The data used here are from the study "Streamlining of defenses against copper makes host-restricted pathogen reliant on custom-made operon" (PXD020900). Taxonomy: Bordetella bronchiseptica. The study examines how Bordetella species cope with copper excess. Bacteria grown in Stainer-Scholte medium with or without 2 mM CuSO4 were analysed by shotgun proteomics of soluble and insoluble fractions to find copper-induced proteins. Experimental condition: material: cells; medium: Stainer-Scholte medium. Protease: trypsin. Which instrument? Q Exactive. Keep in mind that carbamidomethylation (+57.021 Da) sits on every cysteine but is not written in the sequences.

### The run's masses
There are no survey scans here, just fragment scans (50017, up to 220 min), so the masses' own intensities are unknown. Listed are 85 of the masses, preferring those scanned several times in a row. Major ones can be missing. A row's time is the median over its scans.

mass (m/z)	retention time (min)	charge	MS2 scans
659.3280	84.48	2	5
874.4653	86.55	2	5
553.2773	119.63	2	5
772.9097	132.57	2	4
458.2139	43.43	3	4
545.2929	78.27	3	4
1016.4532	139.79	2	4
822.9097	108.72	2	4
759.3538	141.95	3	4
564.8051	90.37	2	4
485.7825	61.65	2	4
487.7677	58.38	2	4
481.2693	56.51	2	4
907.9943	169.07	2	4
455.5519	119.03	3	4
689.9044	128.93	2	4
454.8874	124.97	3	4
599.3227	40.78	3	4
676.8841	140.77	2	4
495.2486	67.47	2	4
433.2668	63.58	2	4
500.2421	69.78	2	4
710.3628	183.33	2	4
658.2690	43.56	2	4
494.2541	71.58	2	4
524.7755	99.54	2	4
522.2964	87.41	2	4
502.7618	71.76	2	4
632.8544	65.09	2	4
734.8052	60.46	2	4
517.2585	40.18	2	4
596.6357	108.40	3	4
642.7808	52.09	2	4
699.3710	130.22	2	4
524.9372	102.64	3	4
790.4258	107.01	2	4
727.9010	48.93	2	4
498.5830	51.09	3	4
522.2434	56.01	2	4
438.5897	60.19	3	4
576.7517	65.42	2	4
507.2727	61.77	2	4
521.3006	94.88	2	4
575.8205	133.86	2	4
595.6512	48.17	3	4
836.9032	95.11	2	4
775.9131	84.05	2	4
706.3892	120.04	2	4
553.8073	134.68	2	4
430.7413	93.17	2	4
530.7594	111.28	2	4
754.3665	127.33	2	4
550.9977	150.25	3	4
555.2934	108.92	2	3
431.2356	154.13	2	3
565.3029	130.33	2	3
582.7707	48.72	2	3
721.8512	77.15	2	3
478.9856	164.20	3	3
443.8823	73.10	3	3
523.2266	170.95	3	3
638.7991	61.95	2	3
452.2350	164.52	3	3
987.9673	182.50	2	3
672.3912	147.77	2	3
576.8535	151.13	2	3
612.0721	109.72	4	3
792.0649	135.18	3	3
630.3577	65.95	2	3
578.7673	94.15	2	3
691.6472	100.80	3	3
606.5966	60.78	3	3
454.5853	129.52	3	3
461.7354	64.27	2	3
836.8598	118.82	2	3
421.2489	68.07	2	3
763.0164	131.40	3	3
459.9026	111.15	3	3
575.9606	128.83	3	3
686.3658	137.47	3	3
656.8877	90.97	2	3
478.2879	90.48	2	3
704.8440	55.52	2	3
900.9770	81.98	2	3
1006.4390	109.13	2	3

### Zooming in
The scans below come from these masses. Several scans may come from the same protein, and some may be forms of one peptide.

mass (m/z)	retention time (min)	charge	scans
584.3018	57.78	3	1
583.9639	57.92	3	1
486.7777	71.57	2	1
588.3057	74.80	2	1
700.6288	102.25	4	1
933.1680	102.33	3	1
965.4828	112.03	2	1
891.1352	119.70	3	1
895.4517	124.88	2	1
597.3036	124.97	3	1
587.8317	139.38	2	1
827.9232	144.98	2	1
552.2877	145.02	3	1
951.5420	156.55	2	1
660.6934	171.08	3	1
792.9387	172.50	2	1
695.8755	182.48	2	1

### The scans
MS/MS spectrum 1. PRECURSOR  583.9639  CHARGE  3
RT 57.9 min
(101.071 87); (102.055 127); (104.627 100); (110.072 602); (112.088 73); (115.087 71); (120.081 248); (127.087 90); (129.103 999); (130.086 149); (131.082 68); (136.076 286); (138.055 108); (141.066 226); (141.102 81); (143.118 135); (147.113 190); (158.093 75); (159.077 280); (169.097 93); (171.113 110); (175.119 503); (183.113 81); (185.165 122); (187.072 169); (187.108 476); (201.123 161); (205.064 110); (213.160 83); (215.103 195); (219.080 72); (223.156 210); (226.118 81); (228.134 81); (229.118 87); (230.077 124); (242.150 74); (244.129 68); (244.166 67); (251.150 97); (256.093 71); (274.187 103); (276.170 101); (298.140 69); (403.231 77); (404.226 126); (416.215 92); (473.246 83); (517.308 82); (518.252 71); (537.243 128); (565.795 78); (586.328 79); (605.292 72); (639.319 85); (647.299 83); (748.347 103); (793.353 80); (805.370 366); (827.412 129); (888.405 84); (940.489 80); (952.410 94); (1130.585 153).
Best hit: GESAFKPASDDKLQTR
Reliability: 0.90
From: Gluconate 2-dehydrogenase cytochrome c subunit (L490_1253, A0ABR4R818)
Identified fragments:
175.119 → y1
276.170 → y2
404.226 → y3
517.308 → y4
1130.585 → y10
565.795 → y10^2
187.072 → b2
158.093 → y1-17
256.093 → b3-18
159.077 → a2
101.071 → imm Q
102.055 → imm E
112.088 → imm R-17
120.081 → imm F
Likely interfering peptide: DVM(+15.99)GTEDEVR/2 at m/z 583.75, with b2 215.103, y2 274.187, y3 403.231, y5 647.299, y6 748.347, y7 805.370, y8 952.410

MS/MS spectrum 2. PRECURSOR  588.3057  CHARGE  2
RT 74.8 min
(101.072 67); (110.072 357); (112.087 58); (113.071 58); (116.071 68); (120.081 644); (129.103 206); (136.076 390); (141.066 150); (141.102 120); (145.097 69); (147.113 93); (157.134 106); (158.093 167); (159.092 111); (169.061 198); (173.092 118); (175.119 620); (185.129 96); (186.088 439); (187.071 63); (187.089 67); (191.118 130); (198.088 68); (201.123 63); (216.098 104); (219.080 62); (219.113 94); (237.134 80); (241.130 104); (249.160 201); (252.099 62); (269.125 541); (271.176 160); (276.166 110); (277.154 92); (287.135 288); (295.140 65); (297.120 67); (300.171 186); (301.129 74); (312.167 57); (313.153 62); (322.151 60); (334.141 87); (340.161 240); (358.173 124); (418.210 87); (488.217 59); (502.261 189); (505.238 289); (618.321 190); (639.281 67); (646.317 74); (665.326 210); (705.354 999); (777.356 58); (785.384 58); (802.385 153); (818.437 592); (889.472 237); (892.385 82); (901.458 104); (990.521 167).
Best hit: ANTAISLSGGER
Reliability: 0.99
From: Lipopolysaccharide export system ATP-binding protein LptB (lptB, A0ABR4RLX0)
Identified fragments:
175.119 → y1
418.210 → y4
505.238 → y5
618.321 → y6
705.354 → y7
818.437 → y8
889.472 → y9
990.521 → y10
186.088 → b2
287.135 → b3
358.173 → b4
169.061 → b2-17
269.125 → b3-18
340.161 → b4-18
158.093 → a2
145.097 → internal TA-28
157.134 → internal AI-28
173.092 → internal TA
185.129 → internal AI
187.071 → internal GE
198.088 → internal NT-18
201.123 → internal IS
216.098 → internal NT
112.087 → imm R-17
187.089 → b2+i
Likely interfering peptide: YIVHYPETR/2 at m/z 589.30, with y2 276.166, b2 277.154, y4 502.261, y5 665.326, y6 802.385, y7 901.458

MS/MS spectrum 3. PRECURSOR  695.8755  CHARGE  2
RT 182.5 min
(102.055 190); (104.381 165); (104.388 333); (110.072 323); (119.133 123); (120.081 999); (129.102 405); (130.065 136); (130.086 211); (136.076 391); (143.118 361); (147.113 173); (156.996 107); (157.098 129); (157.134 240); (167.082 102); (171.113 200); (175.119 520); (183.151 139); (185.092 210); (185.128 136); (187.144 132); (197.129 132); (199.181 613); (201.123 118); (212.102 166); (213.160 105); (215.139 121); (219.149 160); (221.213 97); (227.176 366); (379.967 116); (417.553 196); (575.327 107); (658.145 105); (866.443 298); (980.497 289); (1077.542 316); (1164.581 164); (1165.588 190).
Best hit: LLSPNYQTWLR
Reliability: 0.99
From: Transcriptional regulator, IclR family, C-terminal domain protein (L490_0270, A0ABR4RAI3)
Identified fragments:
175.119 → y1
575.327 → y4
980.497 → y7
1077.542 → y8
1164.581 → y9
227.176 → b2
199.181 → a2
136.076 → imm Y
1165.588 → y9+i

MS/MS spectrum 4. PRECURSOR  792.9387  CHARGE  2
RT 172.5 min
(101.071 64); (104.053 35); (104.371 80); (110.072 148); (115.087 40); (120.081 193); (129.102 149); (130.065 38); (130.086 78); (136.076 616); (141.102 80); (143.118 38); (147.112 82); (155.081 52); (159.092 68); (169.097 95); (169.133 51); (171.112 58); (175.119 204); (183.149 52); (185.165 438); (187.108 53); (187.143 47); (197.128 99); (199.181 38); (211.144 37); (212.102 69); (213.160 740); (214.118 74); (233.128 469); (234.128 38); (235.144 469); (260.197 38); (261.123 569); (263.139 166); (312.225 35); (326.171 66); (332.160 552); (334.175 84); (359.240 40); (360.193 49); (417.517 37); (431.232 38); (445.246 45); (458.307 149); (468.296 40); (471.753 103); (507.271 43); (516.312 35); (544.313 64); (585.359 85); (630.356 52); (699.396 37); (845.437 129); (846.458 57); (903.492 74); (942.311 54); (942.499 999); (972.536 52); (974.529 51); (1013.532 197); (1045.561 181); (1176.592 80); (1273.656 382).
Best hit: IVVPYAPGGTGDVIAR
Reliability: 0.99
From: Tripartite tricarboxylate transporter family receptor (L490_4495, A0ABR4RLD1)
Identified fragments:
175.119 → y1
359.240 → y3
458.307 → y4
630.356 → y6
942.499 → y10
471.753 → y10^2
1013.532 → y11
507.271 → y11^2
1176.592 → y12
1273.656 → y13
213.160 → b2
312.225 → b3
185.165 → a2
141.102 → internal AP-28
155.081 → internal PG
169.097 → internal AP
169.133 → internal VP-28
197.128 → internal VP
212.102 → internal PGG
233.128 → internal PY-28
261.123 → internal PY
332.160 → internal PYA
360.193 → internal VPY
136.076 → imm Y

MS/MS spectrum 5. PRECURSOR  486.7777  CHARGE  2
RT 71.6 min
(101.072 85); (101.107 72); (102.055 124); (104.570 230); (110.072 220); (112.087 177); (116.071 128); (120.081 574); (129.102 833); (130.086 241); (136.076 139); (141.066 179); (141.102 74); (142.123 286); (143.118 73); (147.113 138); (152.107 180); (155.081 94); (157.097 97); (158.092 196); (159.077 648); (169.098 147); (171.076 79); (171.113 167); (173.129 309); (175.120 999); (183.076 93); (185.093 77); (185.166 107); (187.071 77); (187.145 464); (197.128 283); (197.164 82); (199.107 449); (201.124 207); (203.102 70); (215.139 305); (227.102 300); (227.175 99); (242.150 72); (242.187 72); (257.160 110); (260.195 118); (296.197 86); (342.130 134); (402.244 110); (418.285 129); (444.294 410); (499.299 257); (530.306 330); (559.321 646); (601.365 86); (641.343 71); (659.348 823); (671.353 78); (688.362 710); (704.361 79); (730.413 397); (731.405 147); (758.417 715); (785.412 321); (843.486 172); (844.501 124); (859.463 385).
Best hit: LTVEQNIR
Reliability: 0.99
From: Lipopolysaccharide export system ATP-binding protein LptB (lptB, A0ABR4RLX0)
Identified fragments:
175.120 → y1
402.244 → y3
530.306 → y4
659.348 → y5
758.417 → y6
859.463 → y7
215.139 → b2
158.092 → y1-17
641.343 → y5-18
197.128 → b2-18
296.197 → b3-18
187.145 → a2
101.072 → imm Q
102.055 → imm E
112.087 → imm R-17
Likely interfering peptide: DAPEDAVVR/2 at m/z 486.24, with b2 187.071, y4 444.294, y5 559.321, y6 688.362, y7 785.412

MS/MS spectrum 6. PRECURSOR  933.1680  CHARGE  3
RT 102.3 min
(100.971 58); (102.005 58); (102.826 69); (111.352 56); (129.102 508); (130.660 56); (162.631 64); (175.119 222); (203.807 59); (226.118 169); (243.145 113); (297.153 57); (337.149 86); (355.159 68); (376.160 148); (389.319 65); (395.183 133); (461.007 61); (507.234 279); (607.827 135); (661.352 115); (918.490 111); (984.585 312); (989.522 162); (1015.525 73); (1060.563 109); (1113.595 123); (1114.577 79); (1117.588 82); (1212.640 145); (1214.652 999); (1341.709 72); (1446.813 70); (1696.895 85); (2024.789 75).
Best hit: KLGEQSGQSVVVENKPGAAGSIGASTVAR
Reliability: 0.90
From: Tripartite tricarboxylate transporter family receptor (L490_4495, A0ABR4RLD1)
Identified fragments:
175.119 → y1
661.352 → y7
918.490 → y10
989.522 → y11
1060.563 → y12
1117.588 → y13
1214.652 → y14
607.827 → y14^2
1113.595 → b11
1212.640 → b12
1341.709 → b13
226.118 → internal PGA
243.145 → internal NK
297.153 → internal PGAA

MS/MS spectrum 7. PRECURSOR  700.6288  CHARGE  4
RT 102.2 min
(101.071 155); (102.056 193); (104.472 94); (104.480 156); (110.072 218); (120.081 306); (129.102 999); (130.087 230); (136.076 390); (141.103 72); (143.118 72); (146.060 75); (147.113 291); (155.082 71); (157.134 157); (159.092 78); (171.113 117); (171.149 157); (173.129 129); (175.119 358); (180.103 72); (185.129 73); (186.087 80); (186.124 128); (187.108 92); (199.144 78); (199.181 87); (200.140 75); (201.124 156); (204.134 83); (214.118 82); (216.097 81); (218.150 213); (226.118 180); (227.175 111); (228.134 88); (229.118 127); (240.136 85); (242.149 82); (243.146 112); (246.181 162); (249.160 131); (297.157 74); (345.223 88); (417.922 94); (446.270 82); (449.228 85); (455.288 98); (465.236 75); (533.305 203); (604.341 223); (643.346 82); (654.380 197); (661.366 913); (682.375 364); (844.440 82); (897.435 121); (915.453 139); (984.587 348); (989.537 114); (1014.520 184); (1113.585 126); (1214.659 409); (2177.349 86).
Best hit: KLGEQSGQSVVVENKPGAAGSIGASTVAR with an M+2 precursor
Reliability: 0.90
From: Tripartite tricarboxylate transporter family receptor (L490_4495, A0ABR4RLD1)
Identified fragments:
175.119 → y1
345.223 → y3
446.270 → y4
533.305 → y5
604.341 → y6
661.366 → y7
989.537 → y11
1214.659 → y14
643.346 → b6
915.453 → b9
1014.520 → b10
1113.585 → b11
844.440 → y9-17
141.103 → b3-18^2
897.435 → b9-18
449.228 → b9-18^2
216.097 → internal AGS
226.118 → internal PGA
242.149 → internal IGA
297.157 → internal PGAA
101.071 → imm Q
102.056 → imm E

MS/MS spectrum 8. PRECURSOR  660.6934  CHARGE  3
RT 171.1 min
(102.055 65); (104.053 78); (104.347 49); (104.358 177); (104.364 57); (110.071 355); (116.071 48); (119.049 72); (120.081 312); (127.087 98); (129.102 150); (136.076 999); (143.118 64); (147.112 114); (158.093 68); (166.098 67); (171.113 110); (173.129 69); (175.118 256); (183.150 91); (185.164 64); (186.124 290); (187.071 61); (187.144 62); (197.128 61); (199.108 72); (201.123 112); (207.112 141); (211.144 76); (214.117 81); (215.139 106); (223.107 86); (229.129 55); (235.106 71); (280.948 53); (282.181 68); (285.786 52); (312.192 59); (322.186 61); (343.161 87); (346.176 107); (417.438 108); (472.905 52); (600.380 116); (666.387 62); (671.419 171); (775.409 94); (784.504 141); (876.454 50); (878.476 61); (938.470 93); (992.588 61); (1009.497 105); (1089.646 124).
Best hit: LSYASAGPGSPAHIAGALLAR
Reliability: 0.90
From: Tripartite tricarboxylate transporter family receptor (L490_4495, A0ABR4RLD1)
Identified fragments:
175.118 → y1
600.380 → y6
671.419 → y7
784.504 → y8
992.588 → y10
1089.646 → y11
201.123 → b2
158.093 → y1-17
229.129 → y2-17
346.176 → b3-18
173.129 → a2
207.112 → internal YA-28
235.106 → internal YA
322.186 → internal AHI
110.071 → imm H
136.076 → imm Y

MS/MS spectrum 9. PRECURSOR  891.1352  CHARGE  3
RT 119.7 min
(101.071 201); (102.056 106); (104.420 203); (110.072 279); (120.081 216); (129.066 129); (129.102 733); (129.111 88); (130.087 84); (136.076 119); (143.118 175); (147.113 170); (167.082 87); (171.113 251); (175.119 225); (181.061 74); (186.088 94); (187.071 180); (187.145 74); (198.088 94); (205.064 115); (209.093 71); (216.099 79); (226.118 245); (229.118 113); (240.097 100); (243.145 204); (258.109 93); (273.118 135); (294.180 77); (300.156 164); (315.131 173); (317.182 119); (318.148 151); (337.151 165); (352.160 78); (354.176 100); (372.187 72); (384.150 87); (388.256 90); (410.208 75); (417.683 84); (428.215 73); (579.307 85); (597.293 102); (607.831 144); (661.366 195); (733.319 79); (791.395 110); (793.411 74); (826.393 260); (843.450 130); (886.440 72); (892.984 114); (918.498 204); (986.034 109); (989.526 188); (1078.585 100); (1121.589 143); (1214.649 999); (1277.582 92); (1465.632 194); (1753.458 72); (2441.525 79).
Best hit: LGEQSGQSVVVEN(+0.98)KPGAAGSIGASTVAR with an M+1 precursor
Reliability: 0.45
Also possible: LGEQSGQSVVVENKPGAAGSIGASTVAR with an M+2 precursor (0.40)
The 1 Da shift has two readings: isotope or deamidation.
From: Tripartite tricarboxylate transporter family receptor (L490_4495, A0ABR4RLD1)
Identified fragments for the leading candidate:
175.119 → y1
661.366 → y7
918.498 → y10
989.526 → y11
1214.649 → y14
607.831 → y14^2
843.450 → y18^2
892.984 → y19^2
986.034 → y21^2
1078.585 → y23^2
171.113 → b2
300.156 → b3
428.215 → b4
886.440 → b9
410.208 → b4-18
143.118 → a2
198.088 → internal AGS-18
216.099 → internal AGS
226.118 → internal PGA
273.118 → internal QSG
315.131 → internal GEQ
354.176 → internal PGAAG
372.187 → internal GQSV
101.071 → imm Q
102.056 → imm E

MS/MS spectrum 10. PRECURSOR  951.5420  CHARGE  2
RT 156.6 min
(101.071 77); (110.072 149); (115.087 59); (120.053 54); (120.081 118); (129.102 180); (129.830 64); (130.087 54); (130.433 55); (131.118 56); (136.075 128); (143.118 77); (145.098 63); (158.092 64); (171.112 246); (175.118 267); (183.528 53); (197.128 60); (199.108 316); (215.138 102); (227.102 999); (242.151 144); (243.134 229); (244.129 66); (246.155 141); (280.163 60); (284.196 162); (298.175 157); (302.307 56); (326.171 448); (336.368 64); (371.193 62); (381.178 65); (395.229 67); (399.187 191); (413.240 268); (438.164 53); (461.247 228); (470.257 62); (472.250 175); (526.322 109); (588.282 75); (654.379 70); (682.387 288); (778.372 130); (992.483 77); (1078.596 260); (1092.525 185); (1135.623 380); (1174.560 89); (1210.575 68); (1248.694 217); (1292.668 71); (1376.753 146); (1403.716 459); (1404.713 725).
Best hit: AVLELQLGPNGKPLPEAR
Reliability: 0.99
From: Lipopolysaccharide export system ATP-binding protein LptB (lptB, A0ABR4RLX0)
Identified fragments:
175.118 → y1
246.155 → y2
472.250 → y4
682.387 → y6
1078.596 → y10
1135.623 → y11
1248.694 → y12
1376.753 → y13
171.112 → b2
284.196 → b3
413.240 → b4
526.322 → b5
654.379 → b6
158.092 → y1-17
395.229 → b4-18
143.118 → a2
371.193 → internal ELQ
101.071 → imm Q
Likely interfering peptide: TAPEVPTITNVTTDAASGR/2 at m/z 950.98, with b4 399.187, y5 461.247, y8 778.372, y11 1092.525, y14 1403.716

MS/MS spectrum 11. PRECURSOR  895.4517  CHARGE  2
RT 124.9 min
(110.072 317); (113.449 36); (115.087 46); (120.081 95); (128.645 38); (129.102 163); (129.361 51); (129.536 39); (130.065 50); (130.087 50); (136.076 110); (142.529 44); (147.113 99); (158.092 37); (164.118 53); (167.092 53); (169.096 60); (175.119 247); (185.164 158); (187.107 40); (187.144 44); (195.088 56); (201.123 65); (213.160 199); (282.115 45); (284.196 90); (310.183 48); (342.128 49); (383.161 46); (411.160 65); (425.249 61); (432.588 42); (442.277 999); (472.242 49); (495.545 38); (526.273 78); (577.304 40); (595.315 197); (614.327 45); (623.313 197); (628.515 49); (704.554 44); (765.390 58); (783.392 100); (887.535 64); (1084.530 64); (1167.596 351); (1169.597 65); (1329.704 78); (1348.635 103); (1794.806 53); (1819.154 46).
Best hit: VLTDGHPDEIVGDPAVR
Reliability: 0.90
From: Lipopolysaccharide export system ATP-binding protein LptB (lptB, A0ABR4RLX0)
Identified fragments:
175.119 → y1
442.277 → y4
614.327 → y6
1167.596 → y11
213.160 → b2
623.313 → b6
1348.635 → b13
158.092 → y1-17
425.249 → y4-17
185.164 → a2
595.315 → a6
167.092 → internal GH-28
169.096 → internal PA
195.088 → internal GH
342.128 → internal PDE
411.160 → internal TDGH
110.072 → imm H

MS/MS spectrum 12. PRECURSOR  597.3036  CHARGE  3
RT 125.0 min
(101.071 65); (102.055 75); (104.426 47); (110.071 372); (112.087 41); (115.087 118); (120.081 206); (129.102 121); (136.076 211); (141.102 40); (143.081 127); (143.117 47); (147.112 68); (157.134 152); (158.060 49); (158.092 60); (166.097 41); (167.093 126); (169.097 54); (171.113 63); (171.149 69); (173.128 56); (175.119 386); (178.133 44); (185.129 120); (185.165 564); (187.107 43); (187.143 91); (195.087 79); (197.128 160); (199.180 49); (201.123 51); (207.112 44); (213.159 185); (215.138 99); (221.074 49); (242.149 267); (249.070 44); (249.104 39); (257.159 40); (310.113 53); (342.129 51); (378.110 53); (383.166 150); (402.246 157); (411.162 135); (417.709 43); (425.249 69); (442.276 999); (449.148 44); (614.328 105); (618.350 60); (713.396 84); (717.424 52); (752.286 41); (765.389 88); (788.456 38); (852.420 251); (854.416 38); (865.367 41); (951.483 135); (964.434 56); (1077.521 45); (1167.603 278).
The same neutral mass as scan 11, in a different charge state and at about the same time. Shared peaks include that scan's b2, y1, y4, y6 and y11.
Best hit: VLTDGHPDEIVGDPAVR
Reliability: 0.90
From: Lipopolysaccharide export system ATP-binding protein LptB (lptB, A0ABR4RLX0)
Identified fragments:
175.119 → y1
442.276 → y4
614.328 → y6
713.396 → y7
1167.603 → y11
213.159 → b2
964.434 → b9
1077.521 → b10
158.092 → y1-17
257.159 → y2-17
425.249 → y4-17
185.165 → a2
141.102 → internal PA-28
143.117 → internal AV-28
167.093 → internal GH-28
169.097 → internal PA
171.113 → internal AV
187.143 → internal LT-28
195.087 → internal GH
197.128 → internal LT-18
215.138 → internal LT
310.113 → internal DGH
342.129 → internal PDE
411.162 → internal TDGH
102.055 → imm E
110.071 → imm H
112.087 → imm R-17

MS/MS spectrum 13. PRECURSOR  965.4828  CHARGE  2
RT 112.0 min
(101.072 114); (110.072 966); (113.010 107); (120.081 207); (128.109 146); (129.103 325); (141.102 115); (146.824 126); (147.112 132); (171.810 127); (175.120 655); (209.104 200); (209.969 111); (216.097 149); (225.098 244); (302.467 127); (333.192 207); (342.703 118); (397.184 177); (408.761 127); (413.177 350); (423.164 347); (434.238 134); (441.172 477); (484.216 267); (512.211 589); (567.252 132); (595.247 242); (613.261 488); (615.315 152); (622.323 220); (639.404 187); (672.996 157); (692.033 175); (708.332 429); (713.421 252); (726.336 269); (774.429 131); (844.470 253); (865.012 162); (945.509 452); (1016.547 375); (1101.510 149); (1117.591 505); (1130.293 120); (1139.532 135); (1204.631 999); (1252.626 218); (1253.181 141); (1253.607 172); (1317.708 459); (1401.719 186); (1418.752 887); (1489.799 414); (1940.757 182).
Best hit: TDSHATLSTATAAGAAAGSLR
Reliability: 0.90
From: Lipopolysaccharide export system ATP-binding protein LptB (lptB, A0ABR4RLX0)
Identified fragments:
175.120 → y1
844.470 → y10
945.509 → y11
1016.547 → y12
1117.591 → y13
1204.631 → y14
1317.708 → y15
1418.752 → y16
1489.799 → y17
441.172 → b4
512.211 → b5
613.261 → b6
726.336 → b7
1401.719 → y16-17
423.164 → b4-18
595.247 → b6-18
708.332 → b7-18
1139.532 → b12-18
413.177 → a4
484.216 → a5
209.104 → internal HA
216.097 → internal AGS
225.098 → internal SH
397.184 → internal SHAT
110.072 → imm H

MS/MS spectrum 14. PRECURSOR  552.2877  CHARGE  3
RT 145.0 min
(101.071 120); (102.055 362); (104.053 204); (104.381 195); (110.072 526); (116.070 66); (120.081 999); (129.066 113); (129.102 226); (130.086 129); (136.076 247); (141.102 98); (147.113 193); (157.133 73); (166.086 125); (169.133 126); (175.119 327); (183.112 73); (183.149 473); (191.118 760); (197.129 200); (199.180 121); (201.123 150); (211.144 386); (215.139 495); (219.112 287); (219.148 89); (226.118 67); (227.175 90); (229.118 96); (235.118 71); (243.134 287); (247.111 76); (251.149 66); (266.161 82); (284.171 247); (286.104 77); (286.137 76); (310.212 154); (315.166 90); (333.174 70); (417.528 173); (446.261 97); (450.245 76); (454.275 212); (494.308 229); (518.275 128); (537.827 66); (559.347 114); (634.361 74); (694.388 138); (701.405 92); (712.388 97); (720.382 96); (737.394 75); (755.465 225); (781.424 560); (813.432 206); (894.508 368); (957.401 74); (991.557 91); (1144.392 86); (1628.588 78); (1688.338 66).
Best hit: IEIDGSNITSMPIHK
Reliability: 0.90
From: Lipopolysaccharide export system ATP-binding protein LptB (lptB, A0ABR4RLX0)
Identified fragments:
147.113 → y1
284.171 → y2
494.308 → y4
712.388 → y6
813.432 → y7
243.134 → b2
129.102 → y1-18
130.086 → y1-17
266.161 → y2-18
215.139 → a2
315.166 → internal SNI
102.055 → imm E
104.053 → imm M
110.072 → imm H
Likely interfering peptide: LPISTTFVAR/2 at m/z 552.82, with y1 175.119, b2 211.144, y6 694.388, y7 781.424, y8 894.508, y9 991.557

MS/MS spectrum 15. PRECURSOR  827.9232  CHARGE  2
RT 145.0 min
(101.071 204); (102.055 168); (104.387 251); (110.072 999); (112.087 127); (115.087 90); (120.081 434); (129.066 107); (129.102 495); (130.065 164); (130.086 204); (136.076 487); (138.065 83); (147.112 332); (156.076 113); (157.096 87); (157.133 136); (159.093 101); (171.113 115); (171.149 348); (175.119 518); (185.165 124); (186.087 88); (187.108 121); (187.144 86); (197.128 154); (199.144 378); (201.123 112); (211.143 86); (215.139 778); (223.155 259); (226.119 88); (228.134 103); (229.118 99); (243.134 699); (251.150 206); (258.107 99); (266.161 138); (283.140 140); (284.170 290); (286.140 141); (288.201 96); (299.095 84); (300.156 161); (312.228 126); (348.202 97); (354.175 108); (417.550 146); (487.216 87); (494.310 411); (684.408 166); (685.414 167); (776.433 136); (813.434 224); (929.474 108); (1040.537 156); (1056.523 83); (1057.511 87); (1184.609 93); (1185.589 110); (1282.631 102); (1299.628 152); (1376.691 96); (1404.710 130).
Same neutral mass as scan 14, at another charge and at about the same time. The peaks in common include that scan's b2, y1, y2, y4 and y7.
Best hit: IEIDGSNITSMPIHK
Reliability: 0.99
From: Lipopolysaccharide export system ATP-binding protein LptB (lptB, A0ABR4RLX0)
Identified fragments:
147.112 → y1
284.170 → y2
494.310 → y4
813.434 → y7
1040.537 → y9
1184.609 → y11
1299.628 → y12
243.134 → b2
129.102 → y1-18
130.086 → y1-17
266.161 → y2-18
1282.631 → y12-17
215.139 → a2
286.140 → internal IDG
348.202 → internal PIH
102.055 → imm E
110.072 → imm H

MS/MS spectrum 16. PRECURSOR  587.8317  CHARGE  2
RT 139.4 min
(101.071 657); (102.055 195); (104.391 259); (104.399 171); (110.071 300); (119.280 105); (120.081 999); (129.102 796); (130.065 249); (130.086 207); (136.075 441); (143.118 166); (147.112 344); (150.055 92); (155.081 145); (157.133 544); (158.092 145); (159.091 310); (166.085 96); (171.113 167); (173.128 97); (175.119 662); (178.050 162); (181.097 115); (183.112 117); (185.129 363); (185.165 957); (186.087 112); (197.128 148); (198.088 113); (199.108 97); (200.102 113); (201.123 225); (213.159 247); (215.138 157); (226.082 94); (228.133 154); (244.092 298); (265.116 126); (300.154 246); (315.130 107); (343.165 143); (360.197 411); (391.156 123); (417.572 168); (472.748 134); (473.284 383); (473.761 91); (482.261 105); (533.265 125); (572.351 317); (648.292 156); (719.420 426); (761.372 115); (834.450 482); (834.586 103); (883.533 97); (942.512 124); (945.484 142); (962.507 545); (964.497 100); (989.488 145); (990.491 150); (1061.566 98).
Best hit: LVQDFVIGQR
Reliability: 0.99
From: Transcriptional regulator, IclR family, C-terminal domain protein (L490_0270, A0ABR4RAI3)
Identified fragments:
175.119 → y1
360.197 → y3
473.284 → y4
572.351 → y5
719.420 → y6
834.450 → y7
962.507 → y8
1061.566 → y9
213.159 → b2
158.092 → y1-17
945.484 → y8-17
472.748 → y8-18^2
185.165 → a2
101.071 → imm Q
120.081 → imm F

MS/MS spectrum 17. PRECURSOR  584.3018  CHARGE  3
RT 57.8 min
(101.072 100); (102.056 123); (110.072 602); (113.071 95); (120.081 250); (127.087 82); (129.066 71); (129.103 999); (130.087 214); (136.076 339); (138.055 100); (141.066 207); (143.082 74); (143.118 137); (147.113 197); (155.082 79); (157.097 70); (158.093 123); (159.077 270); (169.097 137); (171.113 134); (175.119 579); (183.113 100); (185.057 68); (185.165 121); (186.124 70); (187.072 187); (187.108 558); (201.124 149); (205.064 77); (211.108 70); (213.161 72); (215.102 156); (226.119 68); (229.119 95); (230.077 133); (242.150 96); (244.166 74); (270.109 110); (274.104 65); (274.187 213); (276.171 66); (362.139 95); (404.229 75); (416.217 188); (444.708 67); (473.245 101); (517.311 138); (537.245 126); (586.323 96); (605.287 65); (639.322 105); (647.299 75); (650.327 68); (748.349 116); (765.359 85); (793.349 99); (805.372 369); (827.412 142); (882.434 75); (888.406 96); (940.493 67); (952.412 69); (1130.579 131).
Best hit: GESAFKPASDDKLQTR with an M+1 precursor
Reliability: 0.75
From: Gluconate 2-dehydrogenase cytochrome c subunit (L490_1253, A0ABR4R818), if the peptide is right
Identified fragments:
175.119 → y1
276.171 → y2
404.229 → y3
517.311 → y4
1130.579 → y10
187.072 → b2
274.104 → b3
158.093 → y1-17
159.077 → a2
101.072 → imm Q
102.056 → imm E
120.081 → imm F

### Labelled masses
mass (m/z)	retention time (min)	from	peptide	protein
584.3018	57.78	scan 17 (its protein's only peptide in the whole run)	GESAFKPASDDKLQTR with an M+1 precursor (uncertain)	Gluconate 2-dehydrogenase cytochrome c subunit (A0ABR4R818), if the peptide is right (rests on one peptide)
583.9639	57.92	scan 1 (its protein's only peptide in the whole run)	GESAFKPASDDKLQTR	Gluconate 2-dehydrogenase cytochrome c subunit (A0ABR4R818) (rests on one peptide)
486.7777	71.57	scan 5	LTVEQNIR	lptB
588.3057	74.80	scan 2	ANTAISLSGGER	lptB
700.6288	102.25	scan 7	KLGEQSGQSVVVENKPGAAGSIGASTVAR with an M+2 precursor	Tripartite tricarboxylate transporter family receptor (A0ABR4RLD1)
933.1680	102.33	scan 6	KLGEQSGQSVVVENKPGAAGSIGASTVAR	Tripartite tricarboxylate transporter family receptor (A0ABR4RLD1)
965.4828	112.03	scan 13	TDSHATLSTATAAGAAAGSLR	lptB
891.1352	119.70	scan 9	LGEQSGQSVVVEN(+0.98)KPGAAGSIGASTVAR with an M+1 precursor (uncertain)	Tripartite tricarboxylate transporter family receptor (A0ABR4RLD1)
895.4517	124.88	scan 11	VLTDGHPDEIVGDPAVR	lptB
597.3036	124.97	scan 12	VLTDGHPDEIVGDPAVR	lptB
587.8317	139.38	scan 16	LVQDFVIGQR	Transcriptional regulator, IclR family, C-terminal domain protein (A0ABR4RAI3)
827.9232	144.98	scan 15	IEIDGSNITSMPIHK	lptB
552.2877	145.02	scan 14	IEIDGSNITSMPIHK	lptB
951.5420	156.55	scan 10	AVLELQLGPNGKPLPEAR	lptB
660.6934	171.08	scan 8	LSYASAGPGSPAHIAGALLAR	Tripartite tricarboxylate transporter family receptor (A0ABR4RLD1)
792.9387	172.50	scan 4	IVVPYAPGGTGDVIAR	Tripartite tricarboxylate transporter family receptor (A0ABR4RLD1)
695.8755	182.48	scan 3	LLSPNYQTWLR	Transcriptional regulator, IclR family, C-terminal domain protein (A0ABR4RAI3)

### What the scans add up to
- Scans 2, 5, 10, 11, 12, 13, 14 and 15: 6 peptides of Lipopolysaccharide export system ATP-binding protein LptB (lptB, A0ABR4RLX0). These scans cover residues 2-22, 77-91, 110-135, 154-165 and 237-253 of its 263 residues.
- Scans 3 and 16: 2 peptides of Transcriptional regulator, IclR family, C-terminal domain protein (L490_0270, A0ABR4RAI3). These scans cover residues 143-163 of its 290 residues.
- Scans 4, 6, 7, 8 and 9: 4 peptides of Tripartite tricarboxylate transporter family receptor (L490_4495, A0ABR4RLD1). These scans cover residues 31-46, 51-79 and 151-171 of its 321 residues.